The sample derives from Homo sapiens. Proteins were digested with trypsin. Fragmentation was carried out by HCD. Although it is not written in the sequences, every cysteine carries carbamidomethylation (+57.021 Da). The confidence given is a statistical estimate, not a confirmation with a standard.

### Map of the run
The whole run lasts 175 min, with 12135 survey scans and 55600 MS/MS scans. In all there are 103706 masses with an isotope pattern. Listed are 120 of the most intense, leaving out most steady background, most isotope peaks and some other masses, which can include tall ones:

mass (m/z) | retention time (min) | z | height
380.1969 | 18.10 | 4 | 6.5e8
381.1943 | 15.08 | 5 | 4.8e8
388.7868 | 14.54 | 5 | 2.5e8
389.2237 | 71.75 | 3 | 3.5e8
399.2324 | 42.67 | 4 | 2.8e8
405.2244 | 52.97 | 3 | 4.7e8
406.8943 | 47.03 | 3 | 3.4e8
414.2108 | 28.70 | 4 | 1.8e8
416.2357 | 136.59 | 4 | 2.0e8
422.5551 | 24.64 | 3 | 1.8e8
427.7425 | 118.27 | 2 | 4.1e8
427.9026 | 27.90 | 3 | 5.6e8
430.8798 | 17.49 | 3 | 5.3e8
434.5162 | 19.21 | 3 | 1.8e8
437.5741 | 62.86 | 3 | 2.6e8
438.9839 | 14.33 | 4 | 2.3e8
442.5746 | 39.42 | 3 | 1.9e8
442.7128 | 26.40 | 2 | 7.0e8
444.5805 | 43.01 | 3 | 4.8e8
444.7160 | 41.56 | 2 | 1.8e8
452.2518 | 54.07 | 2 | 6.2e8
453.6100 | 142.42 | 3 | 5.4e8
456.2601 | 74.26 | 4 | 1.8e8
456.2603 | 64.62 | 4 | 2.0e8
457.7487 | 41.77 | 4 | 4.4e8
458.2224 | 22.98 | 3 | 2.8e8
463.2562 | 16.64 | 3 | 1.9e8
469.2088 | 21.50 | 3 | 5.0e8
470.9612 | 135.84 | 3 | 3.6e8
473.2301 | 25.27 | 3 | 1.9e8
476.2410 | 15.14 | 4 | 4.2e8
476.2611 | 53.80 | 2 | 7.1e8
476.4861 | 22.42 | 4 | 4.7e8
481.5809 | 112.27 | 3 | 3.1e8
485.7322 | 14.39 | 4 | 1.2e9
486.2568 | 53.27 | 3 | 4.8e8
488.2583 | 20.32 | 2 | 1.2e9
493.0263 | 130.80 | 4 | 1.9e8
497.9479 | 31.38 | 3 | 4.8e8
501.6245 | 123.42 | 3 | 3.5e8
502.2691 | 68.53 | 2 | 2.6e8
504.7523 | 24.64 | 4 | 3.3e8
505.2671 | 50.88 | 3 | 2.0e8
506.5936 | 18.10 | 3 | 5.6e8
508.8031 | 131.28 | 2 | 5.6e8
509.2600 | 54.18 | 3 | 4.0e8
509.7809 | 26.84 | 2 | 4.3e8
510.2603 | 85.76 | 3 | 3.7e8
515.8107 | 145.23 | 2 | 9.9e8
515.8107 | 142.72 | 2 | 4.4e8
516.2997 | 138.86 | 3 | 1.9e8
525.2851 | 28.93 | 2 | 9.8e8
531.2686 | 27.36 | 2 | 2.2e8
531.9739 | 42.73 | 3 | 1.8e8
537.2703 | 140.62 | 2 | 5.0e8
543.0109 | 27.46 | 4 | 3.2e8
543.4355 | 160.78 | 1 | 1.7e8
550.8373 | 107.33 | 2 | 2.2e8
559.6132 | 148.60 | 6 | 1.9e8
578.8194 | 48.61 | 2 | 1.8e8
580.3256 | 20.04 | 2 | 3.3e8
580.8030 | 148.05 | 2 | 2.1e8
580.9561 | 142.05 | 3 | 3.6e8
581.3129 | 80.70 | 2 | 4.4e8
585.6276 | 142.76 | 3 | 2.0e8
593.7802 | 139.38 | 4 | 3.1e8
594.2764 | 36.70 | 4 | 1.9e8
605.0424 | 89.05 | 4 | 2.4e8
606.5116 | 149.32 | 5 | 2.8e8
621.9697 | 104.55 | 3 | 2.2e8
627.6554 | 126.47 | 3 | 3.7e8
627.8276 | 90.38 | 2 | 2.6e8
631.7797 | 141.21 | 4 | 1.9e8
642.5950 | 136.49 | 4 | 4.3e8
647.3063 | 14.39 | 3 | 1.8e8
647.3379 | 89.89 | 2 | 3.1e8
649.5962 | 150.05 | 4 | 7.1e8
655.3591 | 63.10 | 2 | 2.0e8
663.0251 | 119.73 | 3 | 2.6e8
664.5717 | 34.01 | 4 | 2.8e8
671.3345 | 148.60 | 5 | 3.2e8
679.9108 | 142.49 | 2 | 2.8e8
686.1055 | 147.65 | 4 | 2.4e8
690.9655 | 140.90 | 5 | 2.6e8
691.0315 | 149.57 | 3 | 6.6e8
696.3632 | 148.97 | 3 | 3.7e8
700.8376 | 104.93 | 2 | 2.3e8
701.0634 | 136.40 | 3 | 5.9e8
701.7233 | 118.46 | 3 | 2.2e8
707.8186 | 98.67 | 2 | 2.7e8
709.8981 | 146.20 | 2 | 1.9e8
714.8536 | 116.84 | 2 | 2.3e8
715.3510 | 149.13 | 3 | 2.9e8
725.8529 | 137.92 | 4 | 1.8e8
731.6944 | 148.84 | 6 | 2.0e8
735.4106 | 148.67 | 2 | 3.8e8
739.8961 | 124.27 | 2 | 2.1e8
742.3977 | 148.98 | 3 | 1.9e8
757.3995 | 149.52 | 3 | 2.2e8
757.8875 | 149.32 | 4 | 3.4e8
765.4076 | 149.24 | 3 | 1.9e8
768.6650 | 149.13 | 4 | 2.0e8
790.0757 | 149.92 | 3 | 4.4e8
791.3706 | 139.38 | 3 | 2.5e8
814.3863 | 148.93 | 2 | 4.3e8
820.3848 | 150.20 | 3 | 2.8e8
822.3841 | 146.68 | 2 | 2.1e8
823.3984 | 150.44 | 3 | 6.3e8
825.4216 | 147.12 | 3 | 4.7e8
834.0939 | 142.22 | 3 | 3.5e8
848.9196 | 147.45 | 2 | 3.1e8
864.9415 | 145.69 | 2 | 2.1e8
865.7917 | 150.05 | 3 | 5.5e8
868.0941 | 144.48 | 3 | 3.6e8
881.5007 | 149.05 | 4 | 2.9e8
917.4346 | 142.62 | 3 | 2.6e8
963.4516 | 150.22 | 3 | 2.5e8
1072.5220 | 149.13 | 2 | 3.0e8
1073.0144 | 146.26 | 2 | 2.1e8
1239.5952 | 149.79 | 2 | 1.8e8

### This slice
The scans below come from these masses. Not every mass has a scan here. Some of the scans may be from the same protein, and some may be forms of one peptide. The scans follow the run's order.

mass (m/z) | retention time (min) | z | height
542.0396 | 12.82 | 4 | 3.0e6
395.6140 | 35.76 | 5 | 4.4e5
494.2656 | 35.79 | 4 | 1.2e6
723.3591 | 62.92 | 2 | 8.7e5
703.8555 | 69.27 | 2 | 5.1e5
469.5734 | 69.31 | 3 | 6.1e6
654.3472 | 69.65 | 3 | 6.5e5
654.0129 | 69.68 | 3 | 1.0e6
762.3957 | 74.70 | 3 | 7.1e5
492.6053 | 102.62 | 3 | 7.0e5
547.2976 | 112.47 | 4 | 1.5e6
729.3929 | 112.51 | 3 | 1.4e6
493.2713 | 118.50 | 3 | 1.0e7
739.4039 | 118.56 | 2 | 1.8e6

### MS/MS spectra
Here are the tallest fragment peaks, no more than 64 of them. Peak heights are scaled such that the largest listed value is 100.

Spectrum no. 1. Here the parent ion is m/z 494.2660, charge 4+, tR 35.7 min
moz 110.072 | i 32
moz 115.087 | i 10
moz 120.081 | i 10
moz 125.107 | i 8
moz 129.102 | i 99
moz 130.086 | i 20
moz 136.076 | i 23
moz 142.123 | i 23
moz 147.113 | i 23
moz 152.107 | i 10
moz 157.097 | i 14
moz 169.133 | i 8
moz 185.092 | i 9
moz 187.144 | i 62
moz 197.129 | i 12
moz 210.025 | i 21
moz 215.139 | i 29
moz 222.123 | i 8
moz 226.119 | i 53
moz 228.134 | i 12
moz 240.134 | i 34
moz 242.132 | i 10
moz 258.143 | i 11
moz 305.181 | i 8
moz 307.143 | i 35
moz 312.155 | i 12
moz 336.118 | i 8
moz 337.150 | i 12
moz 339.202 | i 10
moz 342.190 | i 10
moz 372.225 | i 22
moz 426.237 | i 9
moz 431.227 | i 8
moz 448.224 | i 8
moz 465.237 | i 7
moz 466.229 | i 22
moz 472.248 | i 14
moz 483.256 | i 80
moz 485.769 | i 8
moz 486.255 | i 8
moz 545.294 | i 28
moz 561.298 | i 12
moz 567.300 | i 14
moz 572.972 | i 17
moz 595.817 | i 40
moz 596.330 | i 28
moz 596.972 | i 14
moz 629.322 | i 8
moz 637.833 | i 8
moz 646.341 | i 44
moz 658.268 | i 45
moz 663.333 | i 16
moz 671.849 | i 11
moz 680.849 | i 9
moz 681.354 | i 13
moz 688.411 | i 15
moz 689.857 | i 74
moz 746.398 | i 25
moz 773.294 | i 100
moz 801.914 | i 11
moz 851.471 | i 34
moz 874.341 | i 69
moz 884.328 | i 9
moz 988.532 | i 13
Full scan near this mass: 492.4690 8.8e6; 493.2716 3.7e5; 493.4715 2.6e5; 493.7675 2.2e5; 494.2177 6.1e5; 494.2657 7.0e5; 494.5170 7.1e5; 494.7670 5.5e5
Labelled peaks: 147.113 y1 +K, 305.181 y3 +GT, 688.411 y6 +NRI, 851.471 y7 +Y, 426.237 y7(2+), 988.532 y8 +H, 545.294 y9(2+) +T, 595.817 y10(2+) +T, 646.341 y11(2+) +T, 431.227 y11(3+), 689.857 y12(2+) +S, 746.398 y13(2+) +I, 572.972 y15(3+) +PQ, 258.143 b2 +KE, 483.256 b4 +PQ, 242.132 b4(2+), 342.190 b6(2+) +IS, 129.102 y1-H2O, 130.086 y1-NH3, 485.769 y8-H2O(2+), 486.255 y8-NH3(2+), 637.833 y11-NH3(2+), 680.849 y12-H2O(2+), 801.914 y14-NH3(2+), 240.134 b2-H2O, 466.229 b4-NH3, 226.119 int. PQ, 339.202 int. PQI, 110.072 immonium H, 136.076 immonium Y, 681.354 y12-H2O(2+) 13C
Likeliest peptide: KEPQISTTTHYNRIGTK - 99%
Source protein: Receptor-type tyrosine-protein phosphatase zeta (PTPRZ1, P23471)

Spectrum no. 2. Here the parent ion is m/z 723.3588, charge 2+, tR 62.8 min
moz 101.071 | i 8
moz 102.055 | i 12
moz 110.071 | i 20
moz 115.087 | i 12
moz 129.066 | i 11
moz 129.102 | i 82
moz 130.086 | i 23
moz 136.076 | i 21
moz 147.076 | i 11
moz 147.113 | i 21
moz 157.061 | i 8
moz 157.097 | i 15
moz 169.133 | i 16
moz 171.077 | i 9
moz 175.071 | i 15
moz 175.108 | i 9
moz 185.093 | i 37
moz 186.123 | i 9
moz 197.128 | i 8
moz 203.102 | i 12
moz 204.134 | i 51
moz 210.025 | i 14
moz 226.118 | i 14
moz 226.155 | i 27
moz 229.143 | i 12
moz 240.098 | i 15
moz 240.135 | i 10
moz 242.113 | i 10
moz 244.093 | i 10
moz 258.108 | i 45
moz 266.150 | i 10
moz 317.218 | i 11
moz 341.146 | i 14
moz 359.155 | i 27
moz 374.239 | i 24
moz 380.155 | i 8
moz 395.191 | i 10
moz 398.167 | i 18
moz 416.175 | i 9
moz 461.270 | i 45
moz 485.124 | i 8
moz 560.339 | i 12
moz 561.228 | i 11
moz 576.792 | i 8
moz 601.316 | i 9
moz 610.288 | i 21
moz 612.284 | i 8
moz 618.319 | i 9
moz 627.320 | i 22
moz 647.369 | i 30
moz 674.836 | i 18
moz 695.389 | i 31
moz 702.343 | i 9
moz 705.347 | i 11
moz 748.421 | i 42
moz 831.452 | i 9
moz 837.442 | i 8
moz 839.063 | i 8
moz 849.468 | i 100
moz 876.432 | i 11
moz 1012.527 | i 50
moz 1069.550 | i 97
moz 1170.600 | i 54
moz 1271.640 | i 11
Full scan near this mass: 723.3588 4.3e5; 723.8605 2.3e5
Labelled peaks: 147.113 y1 +K, 204.134 y2 +G, 317.218 y3 +L, 374.239 y4 +G, 461.270 y5 +S, 560.339 y6 +V, 647.369 y7 +S, 748.421 y8 +T, 849.468 y9 +T, 1012.527 y10 +Y, 1069.550 y11 +G, 1170.600 y12 +T, 1271.640 y13 +T, 175.071 b2 +SS, 129.102 y1-H2O, 130.086 y1-NH3, 186.123 y2-H2O, 831.452 y9-H2O, 576.792 y12-H2O(2+), 627.320 y13-H2O(2+), 157.061 b2-H2O, 258.108 b3-H2O, 359.155 b4-H2O, 416.175 b5-H2O, 147.076 a2, 175.108 int. TT-CO, 185.093 int. TT-H2O, 203.102 int. TT, 136.076 immonium Y
Likeliest peptide: SSTTGYTTSVSGLGK - 99%
Source protein: Serine/threonine-protein phosphatase 4 regulatory subunit 4 (PPP4R4, Q6NUP7)

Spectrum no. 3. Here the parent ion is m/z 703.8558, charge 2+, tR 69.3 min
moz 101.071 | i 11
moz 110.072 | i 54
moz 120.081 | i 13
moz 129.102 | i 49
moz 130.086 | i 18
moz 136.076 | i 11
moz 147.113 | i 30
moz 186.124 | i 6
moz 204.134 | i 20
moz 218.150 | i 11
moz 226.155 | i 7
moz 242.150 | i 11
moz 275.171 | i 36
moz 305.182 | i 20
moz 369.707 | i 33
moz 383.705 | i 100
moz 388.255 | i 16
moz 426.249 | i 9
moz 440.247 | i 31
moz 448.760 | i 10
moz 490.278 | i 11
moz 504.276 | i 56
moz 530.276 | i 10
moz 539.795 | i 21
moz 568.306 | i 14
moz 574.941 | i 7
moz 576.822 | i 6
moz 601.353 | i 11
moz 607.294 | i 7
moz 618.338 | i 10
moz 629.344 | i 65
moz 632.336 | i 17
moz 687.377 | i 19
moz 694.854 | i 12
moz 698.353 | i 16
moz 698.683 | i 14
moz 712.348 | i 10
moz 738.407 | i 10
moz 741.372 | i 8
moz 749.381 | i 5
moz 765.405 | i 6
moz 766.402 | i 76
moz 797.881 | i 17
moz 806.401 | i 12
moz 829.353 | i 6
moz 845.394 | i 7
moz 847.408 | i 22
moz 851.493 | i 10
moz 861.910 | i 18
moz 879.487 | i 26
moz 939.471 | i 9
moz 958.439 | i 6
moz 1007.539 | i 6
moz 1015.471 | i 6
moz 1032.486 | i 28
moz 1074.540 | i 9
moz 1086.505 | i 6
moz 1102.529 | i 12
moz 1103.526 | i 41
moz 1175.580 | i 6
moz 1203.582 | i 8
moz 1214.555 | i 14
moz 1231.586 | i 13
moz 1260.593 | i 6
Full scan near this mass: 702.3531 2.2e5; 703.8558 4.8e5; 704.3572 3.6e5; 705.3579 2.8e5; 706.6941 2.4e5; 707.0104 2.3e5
Labelled peaks: 147.113 y1 +K, 204.134 y2 +G, 305.182 y3 +T, 618.338 b5, 765.405 b6 +F, 939.471 b8 +SS, 1102.529 b9 +Y, 1203.582 b10 +T, 1260.593 b11 +G, 129.102 y1-H2O, 130.086 y1-NH3, 186.124 y2-H2O, 1074.540 a9, 1175.580 a10, 694.854 precursor-H2O(2+), 101.071 immonium Q, 120.081 immonium F, 136.076 immonium Y
Likeliest peptide: FSRQVFSSYTGK - 90%
Source protein: Receptor-type tyrosine-protein phosphatase zeta (PTPRZ1, P23471)

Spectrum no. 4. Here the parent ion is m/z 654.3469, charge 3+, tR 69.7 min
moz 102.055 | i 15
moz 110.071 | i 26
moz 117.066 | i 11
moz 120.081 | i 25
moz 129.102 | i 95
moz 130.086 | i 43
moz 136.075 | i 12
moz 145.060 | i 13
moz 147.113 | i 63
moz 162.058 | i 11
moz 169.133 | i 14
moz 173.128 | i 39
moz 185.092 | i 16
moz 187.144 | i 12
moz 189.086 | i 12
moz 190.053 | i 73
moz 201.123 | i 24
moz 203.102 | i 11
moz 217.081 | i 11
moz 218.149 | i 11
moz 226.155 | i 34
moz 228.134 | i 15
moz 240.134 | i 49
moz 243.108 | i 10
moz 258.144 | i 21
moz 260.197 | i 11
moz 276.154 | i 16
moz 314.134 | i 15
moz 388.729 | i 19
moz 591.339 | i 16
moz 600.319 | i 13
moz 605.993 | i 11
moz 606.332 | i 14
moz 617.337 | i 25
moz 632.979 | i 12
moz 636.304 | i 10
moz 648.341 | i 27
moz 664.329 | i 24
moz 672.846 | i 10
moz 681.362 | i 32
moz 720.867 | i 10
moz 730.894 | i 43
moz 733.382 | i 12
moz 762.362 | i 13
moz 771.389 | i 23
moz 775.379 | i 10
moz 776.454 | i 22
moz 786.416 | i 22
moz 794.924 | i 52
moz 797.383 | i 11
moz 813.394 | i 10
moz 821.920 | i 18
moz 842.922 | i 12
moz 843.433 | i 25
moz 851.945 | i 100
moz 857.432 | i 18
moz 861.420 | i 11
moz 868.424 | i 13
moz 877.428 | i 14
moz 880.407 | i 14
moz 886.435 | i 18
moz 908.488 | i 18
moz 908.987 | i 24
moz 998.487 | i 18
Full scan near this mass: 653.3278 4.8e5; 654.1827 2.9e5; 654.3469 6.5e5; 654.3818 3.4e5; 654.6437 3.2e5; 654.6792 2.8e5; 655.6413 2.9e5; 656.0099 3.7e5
Labelled peaks: 147.113 y1 +K, 260.197 y2 +I, 591.339 y5 +ETT, 776.454 y7 +GK, 388.729 y7(2+), 617.337 y10(2+) +RWD, 681.362 y11(2+) +Q, 730.894 y12(2+) +V, 794.924 y13(2+) +Q, 851.945 y14(2+) +N, 908.488 y15(2+) +L, 605.993 y15(3+), 145.060 b2 +GS, 258.144 b3 +L, 129.102 y1-H2O, 130.086 y1-NH3, 672.846 y11-NH3(2+), 786.416 y13-NH3(2+), 843.433 y14-NH3(2+), 240.134 b3-H2O, 117.066 a2, 648.341 precursor-NH3(3+), 173.128 int. SL-CO, 185.092 int. TT-H2O, 201.123 int. SL, 203.102 int. TT, 228.134 int. LN, 243.108 int. NQ, 102.055 immonium E, 606.332 y15(3+) 13C, 908.987 y15(2+) 13C
Likeliest peptide: GSLNQVQRWDGKETTIK at M+1 - 99%
Source protein: Myelin P2 protein (PMP2, P02689)

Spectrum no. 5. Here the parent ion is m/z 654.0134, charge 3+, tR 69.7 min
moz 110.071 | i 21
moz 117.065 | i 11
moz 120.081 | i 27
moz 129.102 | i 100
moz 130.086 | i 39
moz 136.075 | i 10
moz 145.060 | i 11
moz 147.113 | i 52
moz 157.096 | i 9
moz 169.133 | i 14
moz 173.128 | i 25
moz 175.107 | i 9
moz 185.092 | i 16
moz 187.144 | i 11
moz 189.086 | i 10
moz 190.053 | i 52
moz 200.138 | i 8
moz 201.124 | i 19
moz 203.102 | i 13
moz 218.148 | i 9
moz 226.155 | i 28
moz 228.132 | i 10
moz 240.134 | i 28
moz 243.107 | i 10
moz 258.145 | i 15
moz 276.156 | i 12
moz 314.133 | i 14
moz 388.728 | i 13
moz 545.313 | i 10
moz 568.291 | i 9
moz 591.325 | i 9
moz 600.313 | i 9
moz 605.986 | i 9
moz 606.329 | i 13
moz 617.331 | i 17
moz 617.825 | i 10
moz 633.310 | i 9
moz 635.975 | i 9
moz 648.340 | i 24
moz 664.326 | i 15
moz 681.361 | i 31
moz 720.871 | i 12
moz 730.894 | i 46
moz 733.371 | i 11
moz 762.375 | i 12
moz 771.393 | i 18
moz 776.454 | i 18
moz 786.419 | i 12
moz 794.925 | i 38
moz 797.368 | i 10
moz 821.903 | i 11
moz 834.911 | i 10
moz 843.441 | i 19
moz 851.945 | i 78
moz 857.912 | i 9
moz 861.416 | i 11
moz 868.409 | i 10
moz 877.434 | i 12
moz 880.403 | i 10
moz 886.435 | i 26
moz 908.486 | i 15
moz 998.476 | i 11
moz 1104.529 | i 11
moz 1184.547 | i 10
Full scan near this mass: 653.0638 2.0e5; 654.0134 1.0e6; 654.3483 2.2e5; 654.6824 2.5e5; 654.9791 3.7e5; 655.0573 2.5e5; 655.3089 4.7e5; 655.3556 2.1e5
Labelled peaks: 147.113 y1 +K, 776.454 y7, 388.728 y7(2+), 617.331 y10(2+) +RWD, 681.361 y11(2+) +Q, 730.894 y12(2+) +V, 794.925 y13(2+) +Q, 851.945 y14(2+) +N, 908.486 y15(2+) +L, 145.060 b2 +GS, 258.145 b3 +L, 129.102 y1-H2O, 130.086 y1-NH3, 240.134 b3-H2O, 117.065 a2, 648.340 precursor-NH3(3+), 173.128 int. SL-CO, 175.107 int. TT-CO, 185.092 int. TT-H2O, 200.138 int. LN-CO, 201.124 int. SL, 203.102 int. TT, 228.132 int. LN, 243.107 int. NQ
Likeliest peptide: GSLNQVQRWDGKETTIK - 99%
Source protein: Myelin P2 protein (PMP2, P02689)

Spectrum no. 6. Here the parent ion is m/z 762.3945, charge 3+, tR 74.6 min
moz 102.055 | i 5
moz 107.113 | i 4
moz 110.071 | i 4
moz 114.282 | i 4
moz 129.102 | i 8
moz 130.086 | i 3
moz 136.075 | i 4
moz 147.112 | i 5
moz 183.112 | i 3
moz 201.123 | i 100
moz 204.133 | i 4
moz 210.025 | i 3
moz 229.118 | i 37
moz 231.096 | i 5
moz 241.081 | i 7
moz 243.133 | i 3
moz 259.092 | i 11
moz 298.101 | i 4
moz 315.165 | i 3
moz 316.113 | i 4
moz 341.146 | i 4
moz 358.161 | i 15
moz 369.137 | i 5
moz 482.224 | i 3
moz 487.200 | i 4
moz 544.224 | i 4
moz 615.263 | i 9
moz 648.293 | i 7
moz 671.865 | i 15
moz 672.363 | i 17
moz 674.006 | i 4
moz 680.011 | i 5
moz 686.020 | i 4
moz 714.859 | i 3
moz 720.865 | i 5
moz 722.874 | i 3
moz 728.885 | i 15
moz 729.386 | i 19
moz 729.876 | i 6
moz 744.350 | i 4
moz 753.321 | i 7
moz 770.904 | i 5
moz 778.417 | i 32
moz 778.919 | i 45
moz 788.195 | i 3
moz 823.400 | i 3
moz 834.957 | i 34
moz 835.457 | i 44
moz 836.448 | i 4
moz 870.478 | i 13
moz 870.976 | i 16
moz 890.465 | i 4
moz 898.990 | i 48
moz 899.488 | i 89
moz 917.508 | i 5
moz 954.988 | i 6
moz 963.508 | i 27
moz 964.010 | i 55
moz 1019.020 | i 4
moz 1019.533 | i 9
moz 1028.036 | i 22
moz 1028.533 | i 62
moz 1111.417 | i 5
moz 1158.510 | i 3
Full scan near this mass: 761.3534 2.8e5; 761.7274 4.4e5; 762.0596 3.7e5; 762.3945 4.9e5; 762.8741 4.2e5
Labelled peaks: 147.112 y1 +K, 917.508 y8, 671.865 y12(2+), 728.885 y13(2+) +N, 778.417 y14(2+) +V, 834.957 y15(2+) +I, 870.478 y16(2+) +A, 898.990 y17(2+) +G, 963.508 y18(2+) +E, 1028.036 y19(2+) +E, 229.118 b2 +DI, 358.161 b3 +E, 487.200 b4 +E, 544.224 b5 +G, 615.263 b6 +A, 129.102 y1-H2O, 130.086 y1-NH3, 890.465 y17-NH3(2+), 954.988 y18-NH3(2+), 1019.020 y19-H2O(2+), 201.123 a2, 231.096 int. EE-CO, 241.081 int. EE-H2O, 243.133 int. IE, 259.092 int. EE, 298.101 int. EEG-H2O, 316.113 int. EEG, 102.055 immonium E, 672.363 y12(2+) 13C, 729.386 y13(2+) 13C, 778.919 y14(2+) 13C, 835.457 y15(2+) 13C, 870.976 y16(2+) 13C, 899.488 y17(2+) 13C, 964.010 y18(2+) 13C, 1028.533 y19(2+) 13C
Likeliest peptide: DIEEGAIVNPGRDSATNQIRK at M+2 - 99%
Source protein: Receptor-type tyrosine-protein phosphatase zeta (PTPRZ1, P23471)

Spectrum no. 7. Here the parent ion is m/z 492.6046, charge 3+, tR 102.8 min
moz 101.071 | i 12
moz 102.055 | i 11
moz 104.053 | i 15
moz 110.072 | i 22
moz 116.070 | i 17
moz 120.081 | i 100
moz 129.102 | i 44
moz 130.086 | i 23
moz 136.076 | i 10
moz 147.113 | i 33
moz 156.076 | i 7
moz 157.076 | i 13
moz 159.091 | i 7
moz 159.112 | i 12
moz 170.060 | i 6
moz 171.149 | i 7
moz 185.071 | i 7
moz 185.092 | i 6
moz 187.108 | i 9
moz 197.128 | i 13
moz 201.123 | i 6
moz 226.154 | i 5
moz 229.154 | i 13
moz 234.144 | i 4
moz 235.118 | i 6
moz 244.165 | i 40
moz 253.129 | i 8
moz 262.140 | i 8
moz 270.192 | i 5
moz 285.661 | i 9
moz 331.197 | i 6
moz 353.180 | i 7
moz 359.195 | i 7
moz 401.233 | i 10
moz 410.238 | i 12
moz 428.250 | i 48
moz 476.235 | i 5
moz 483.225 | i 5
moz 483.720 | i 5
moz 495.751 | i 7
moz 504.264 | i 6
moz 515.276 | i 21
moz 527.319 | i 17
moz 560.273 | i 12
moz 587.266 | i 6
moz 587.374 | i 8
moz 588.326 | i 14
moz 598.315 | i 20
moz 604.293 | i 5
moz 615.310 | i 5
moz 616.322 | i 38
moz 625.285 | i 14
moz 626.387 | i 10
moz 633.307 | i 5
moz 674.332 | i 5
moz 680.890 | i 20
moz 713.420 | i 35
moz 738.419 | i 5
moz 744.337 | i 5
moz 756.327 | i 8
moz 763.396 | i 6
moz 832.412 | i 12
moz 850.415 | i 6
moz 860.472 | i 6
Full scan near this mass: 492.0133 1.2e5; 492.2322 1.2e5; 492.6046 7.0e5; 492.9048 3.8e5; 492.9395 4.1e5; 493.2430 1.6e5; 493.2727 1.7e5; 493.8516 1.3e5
Labelled peaks: 147.113 y1 +K, 244.165 y2 +P, 331.197 y3 +S, 428.250 y4 +P, 527.319 y5 +V, 626.387 y6 +V, 713.420 y7 +S, 359.195 y10(3+) +NTF, 270.192 b2 +RI, 401.233 b3 +M, 515.276 b4 +N, 616.322 b5 +T, 763.396 b6 +F, 129.102 y1-H2O, 130.086 y1-NH3, 226.154 y2-H2O, 410.238 y4-H2O, 598.315 b5-H2O, 832.412 b7-H2O, 588.326 a5, 159.112 int. SV-CO, 185.092 int. PS, 187.108 int. SV, 197.128 int. VP, 104.053 immonium M, 120.081 immonium F
Likeliest peptide: RIMNTFSVVPSPK - 99%
Source protein: Tubulin beta-4B chain (TUBB4B, P68371) (or a close relative)

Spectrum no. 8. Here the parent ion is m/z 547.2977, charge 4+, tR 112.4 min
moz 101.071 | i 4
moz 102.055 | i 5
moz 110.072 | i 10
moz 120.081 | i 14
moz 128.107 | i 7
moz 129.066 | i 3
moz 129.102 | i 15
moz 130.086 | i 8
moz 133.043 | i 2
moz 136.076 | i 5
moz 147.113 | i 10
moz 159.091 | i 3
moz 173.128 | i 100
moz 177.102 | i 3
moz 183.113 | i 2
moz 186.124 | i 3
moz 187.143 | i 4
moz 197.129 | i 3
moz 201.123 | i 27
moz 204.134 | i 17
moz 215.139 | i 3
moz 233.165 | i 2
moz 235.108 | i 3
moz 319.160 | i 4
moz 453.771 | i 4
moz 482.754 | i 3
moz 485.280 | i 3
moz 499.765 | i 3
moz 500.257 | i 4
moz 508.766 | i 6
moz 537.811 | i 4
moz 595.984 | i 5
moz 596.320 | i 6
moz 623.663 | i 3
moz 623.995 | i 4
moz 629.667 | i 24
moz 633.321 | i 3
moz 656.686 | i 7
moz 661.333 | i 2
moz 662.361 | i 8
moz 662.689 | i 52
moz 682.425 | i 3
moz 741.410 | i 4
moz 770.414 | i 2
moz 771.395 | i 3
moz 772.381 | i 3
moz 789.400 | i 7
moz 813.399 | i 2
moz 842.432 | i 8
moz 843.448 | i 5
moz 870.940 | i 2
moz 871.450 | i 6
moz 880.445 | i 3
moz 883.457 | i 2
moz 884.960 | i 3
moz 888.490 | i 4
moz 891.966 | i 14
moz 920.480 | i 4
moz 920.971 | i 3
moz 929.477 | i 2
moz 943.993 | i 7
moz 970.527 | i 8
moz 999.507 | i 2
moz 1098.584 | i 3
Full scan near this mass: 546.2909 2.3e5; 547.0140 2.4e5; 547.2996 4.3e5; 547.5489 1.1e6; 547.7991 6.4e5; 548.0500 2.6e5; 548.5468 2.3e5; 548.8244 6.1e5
Labelled peaks: 147.113 y1 +K, 204.134 y2 +G, 319.160 y3 +D, 789.400 y6 +QRW, 508.766 y8(2+) +QV, 595.984 y15(3+), 943.993 y16(2+) +T, 629.667 y16(3+), 662.689 y17(3+) +V, 201.123 b2 +SI, 129.102 y1-H2O, 130.086 y1-NH3, 186.124 y2-H2O, 771.395 y6-H2O, 772.381 y6-NH3, 871.450 y7-NH3, 999.507 y8-NH3, 499.765 y8-H2O(2+), 500.257 y8-NH3(2+), 884.960 y15-NH3(2+), 183.113 b2-H2O, 173.128 a2, 187.143 int. TL-CO, 197.129 int. TL-H2O, 215.139 int. TL, 101.071 immonium Q, 159.091 immonium W, 596.320 y15(3+) 13C
Likeliest peptide: SIVTLQRGSLN(deam)QVQRWDGK - 80% or SIVTLQ(deam)RGSLNQVQRWDGK - 10%
Positional isomers that this scan does not fully resolve.
Source protein: Myelin P2 protein (PMP2, P02689)

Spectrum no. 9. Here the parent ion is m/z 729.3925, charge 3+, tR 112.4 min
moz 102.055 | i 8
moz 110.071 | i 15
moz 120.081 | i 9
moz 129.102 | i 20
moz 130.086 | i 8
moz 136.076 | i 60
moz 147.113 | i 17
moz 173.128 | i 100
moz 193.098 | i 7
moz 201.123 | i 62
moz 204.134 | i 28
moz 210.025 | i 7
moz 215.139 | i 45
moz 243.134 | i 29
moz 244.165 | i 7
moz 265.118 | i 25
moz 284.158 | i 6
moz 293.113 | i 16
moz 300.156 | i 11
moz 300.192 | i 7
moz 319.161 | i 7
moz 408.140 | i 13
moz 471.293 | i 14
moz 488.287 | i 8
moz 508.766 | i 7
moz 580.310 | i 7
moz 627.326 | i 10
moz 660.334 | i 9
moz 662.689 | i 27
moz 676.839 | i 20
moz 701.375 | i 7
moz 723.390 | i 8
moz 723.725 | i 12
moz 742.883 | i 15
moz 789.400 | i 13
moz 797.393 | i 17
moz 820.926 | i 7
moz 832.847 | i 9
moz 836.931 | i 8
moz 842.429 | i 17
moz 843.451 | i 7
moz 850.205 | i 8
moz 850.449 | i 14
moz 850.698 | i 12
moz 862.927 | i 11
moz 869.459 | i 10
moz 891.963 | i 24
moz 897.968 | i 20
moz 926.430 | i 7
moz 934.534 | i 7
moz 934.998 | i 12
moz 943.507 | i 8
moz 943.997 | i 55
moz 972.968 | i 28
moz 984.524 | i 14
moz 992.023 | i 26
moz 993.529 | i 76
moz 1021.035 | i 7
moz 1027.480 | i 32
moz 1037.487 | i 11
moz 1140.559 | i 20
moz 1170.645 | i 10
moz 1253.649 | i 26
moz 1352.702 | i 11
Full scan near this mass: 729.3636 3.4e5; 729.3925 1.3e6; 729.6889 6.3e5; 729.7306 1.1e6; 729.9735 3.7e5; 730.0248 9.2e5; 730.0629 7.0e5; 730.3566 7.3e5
Labelled peaks: 147.113 y1 +K, 204.134 y2 +G, 319.161 y3 +D, 789.400 y6 +QRW, 508.766 y8(2+) +QV, 836.931 y14(2+), 943.997 y16(2+) +TL, 993.529 y17(2+) +V, 662.689 y17(3+), 201.123 b2 +SI, 300.192 b3 +V, 1170.645 b11, 992.023 b17(2+), 129.102 y1-H2O, 130.086 y1-NH3, 984.524 y17-H2O(2+), 173.128 a2, 723.390 precursor-H2O(3+), 723.725 precursor-NH3(3+)
Likeliest peptide: SIVTLQRGSLN(deam)QVQRWDGK - 55% or SIVTLQ(deam)RGSLNQVQRWDGK - 25% or something unlisted - 20%
Positional isomers that this scan does not fully resolve.
Source protein: Myelin P2 protein (PMP2, P02689)

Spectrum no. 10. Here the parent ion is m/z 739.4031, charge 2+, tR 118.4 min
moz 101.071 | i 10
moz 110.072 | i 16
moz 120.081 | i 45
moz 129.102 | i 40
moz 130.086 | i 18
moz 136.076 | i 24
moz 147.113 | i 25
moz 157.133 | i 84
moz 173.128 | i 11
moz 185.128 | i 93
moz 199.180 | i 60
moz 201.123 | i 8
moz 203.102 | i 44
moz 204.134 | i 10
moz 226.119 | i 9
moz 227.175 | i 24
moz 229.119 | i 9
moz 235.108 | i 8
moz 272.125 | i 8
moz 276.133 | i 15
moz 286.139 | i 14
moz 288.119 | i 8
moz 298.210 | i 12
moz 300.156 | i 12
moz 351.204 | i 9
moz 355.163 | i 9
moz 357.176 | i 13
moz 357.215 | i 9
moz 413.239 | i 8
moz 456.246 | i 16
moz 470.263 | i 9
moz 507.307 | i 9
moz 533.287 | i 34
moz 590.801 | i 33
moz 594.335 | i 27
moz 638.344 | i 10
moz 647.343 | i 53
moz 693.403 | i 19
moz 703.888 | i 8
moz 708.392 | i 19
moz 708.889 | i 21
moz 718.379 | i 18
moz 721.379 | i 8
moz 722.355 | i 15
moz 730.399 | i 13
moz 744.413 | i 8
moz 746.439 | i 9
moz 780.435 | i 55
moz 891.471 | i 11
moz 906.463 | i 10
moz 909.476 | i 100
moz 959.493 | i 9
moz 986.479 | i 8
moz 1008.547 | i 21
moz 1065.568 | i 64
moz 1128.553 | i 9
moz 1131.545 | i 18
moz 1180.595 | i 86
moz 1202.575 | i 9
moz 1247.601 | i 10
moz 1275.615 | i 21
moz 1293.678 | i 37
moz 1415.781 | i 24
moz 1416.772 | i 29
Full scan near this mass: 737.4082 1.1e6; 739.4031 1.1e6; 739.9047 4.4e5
Labelled peaks: 147.113 y1 +K, 204.134 y2 +G, 351.204 y3 +F, 507.307 y4 +R, 594.335 y5 +S, 693.403 y6 +V, 780.435 y7 +S, 909.476 y8 +E, 1008.547 y9 +V, 1065.568 y10 +G, 533.287 y10(2+), 1180.595 y11 +D, 590.801 y11(2+), 1293.678 y12 +I, 647.343 y12(2+), 703.888 y13(2+) +I, 185.128 b2 +AI, 298.210 b3 +I, 413.239 b4 +D, 470.263 b5 +G, 129.102 y1-H2O, 130.086 y1-NH3, 891.471 y8-H2O, 157.133 a2, 730.399 precursor-H2O(2+), 199.180 int. II-CO, 201.123 int. ID-CO, 227.175 int. II, 229.119 int. ID, 272.125 int. DGV, 286.139 int. IDG, 120.081 immonium F
Likeliest peptide: AIIDGVESVSRFGK - 99%
Source protein: Receptor-type tyrosine-protein phosphatase zeta (PTPRZ1, P23471)

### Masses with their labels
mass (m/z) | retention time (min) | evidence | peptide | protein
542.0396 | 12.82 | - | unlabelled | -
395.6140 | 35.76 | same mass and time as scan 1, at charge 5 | KEPQISTTTHYNRIGTK | PTPRZ1
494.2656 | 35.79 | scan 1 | KEPQISTTTHYNRIGTK | PTPRZ1
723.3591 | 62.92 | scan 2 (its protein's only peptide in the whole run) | SSTTGYTTSVSGLGK | PPP4R4 (rests on one peptide)
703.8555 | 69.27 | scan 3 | FSRQVFSSYTGK | PTPRZ1
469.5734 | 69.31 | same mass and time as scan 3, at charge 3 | FSRQVFSSYTGK | PTPRZ1
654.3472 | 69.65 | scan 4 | GSLNQVQRWDGKETTIK at M+1 | PMP2
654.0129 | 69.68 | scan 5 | GSLNQVQRWDGKETTIK | PMP2
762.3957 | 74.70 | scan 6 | DIEEGAIVNPGRDSATNQIRK at M+2 | PTPRZ1
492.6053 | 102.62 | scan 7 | RIMNTFSVVPSPK | TUBB4B (or a close relative)
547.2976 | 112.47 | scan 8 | SIVTLQRGSLN(deam)QVQRWDGK (site uncertain) | PMP2
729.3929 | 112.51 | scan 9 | SIVTLQRGSLN(deam)QVQRWDGK (site uncertain) | PMP2
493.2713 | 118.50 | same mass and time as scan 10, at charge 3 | AIIDGVESVSRFGK | PTPRZ1
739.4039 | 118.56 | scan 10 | AIIDGVESVSRFGK | PTPRZ1

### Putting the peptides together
- Scans 1, 3, 6 and 10: 4 peptides of Receptor-type tyrosine-protein phosphatase zeta (PTPRZ1, P23471). These scans cover residues 195-208, 292-303 and 436-473 of its 2315 residues.
- Scans 4, 5, 8 and 9: 2 peptides of Myelin P2 protein (PMP2, P02689). These scans cover residues 83-106 of its 132 residues.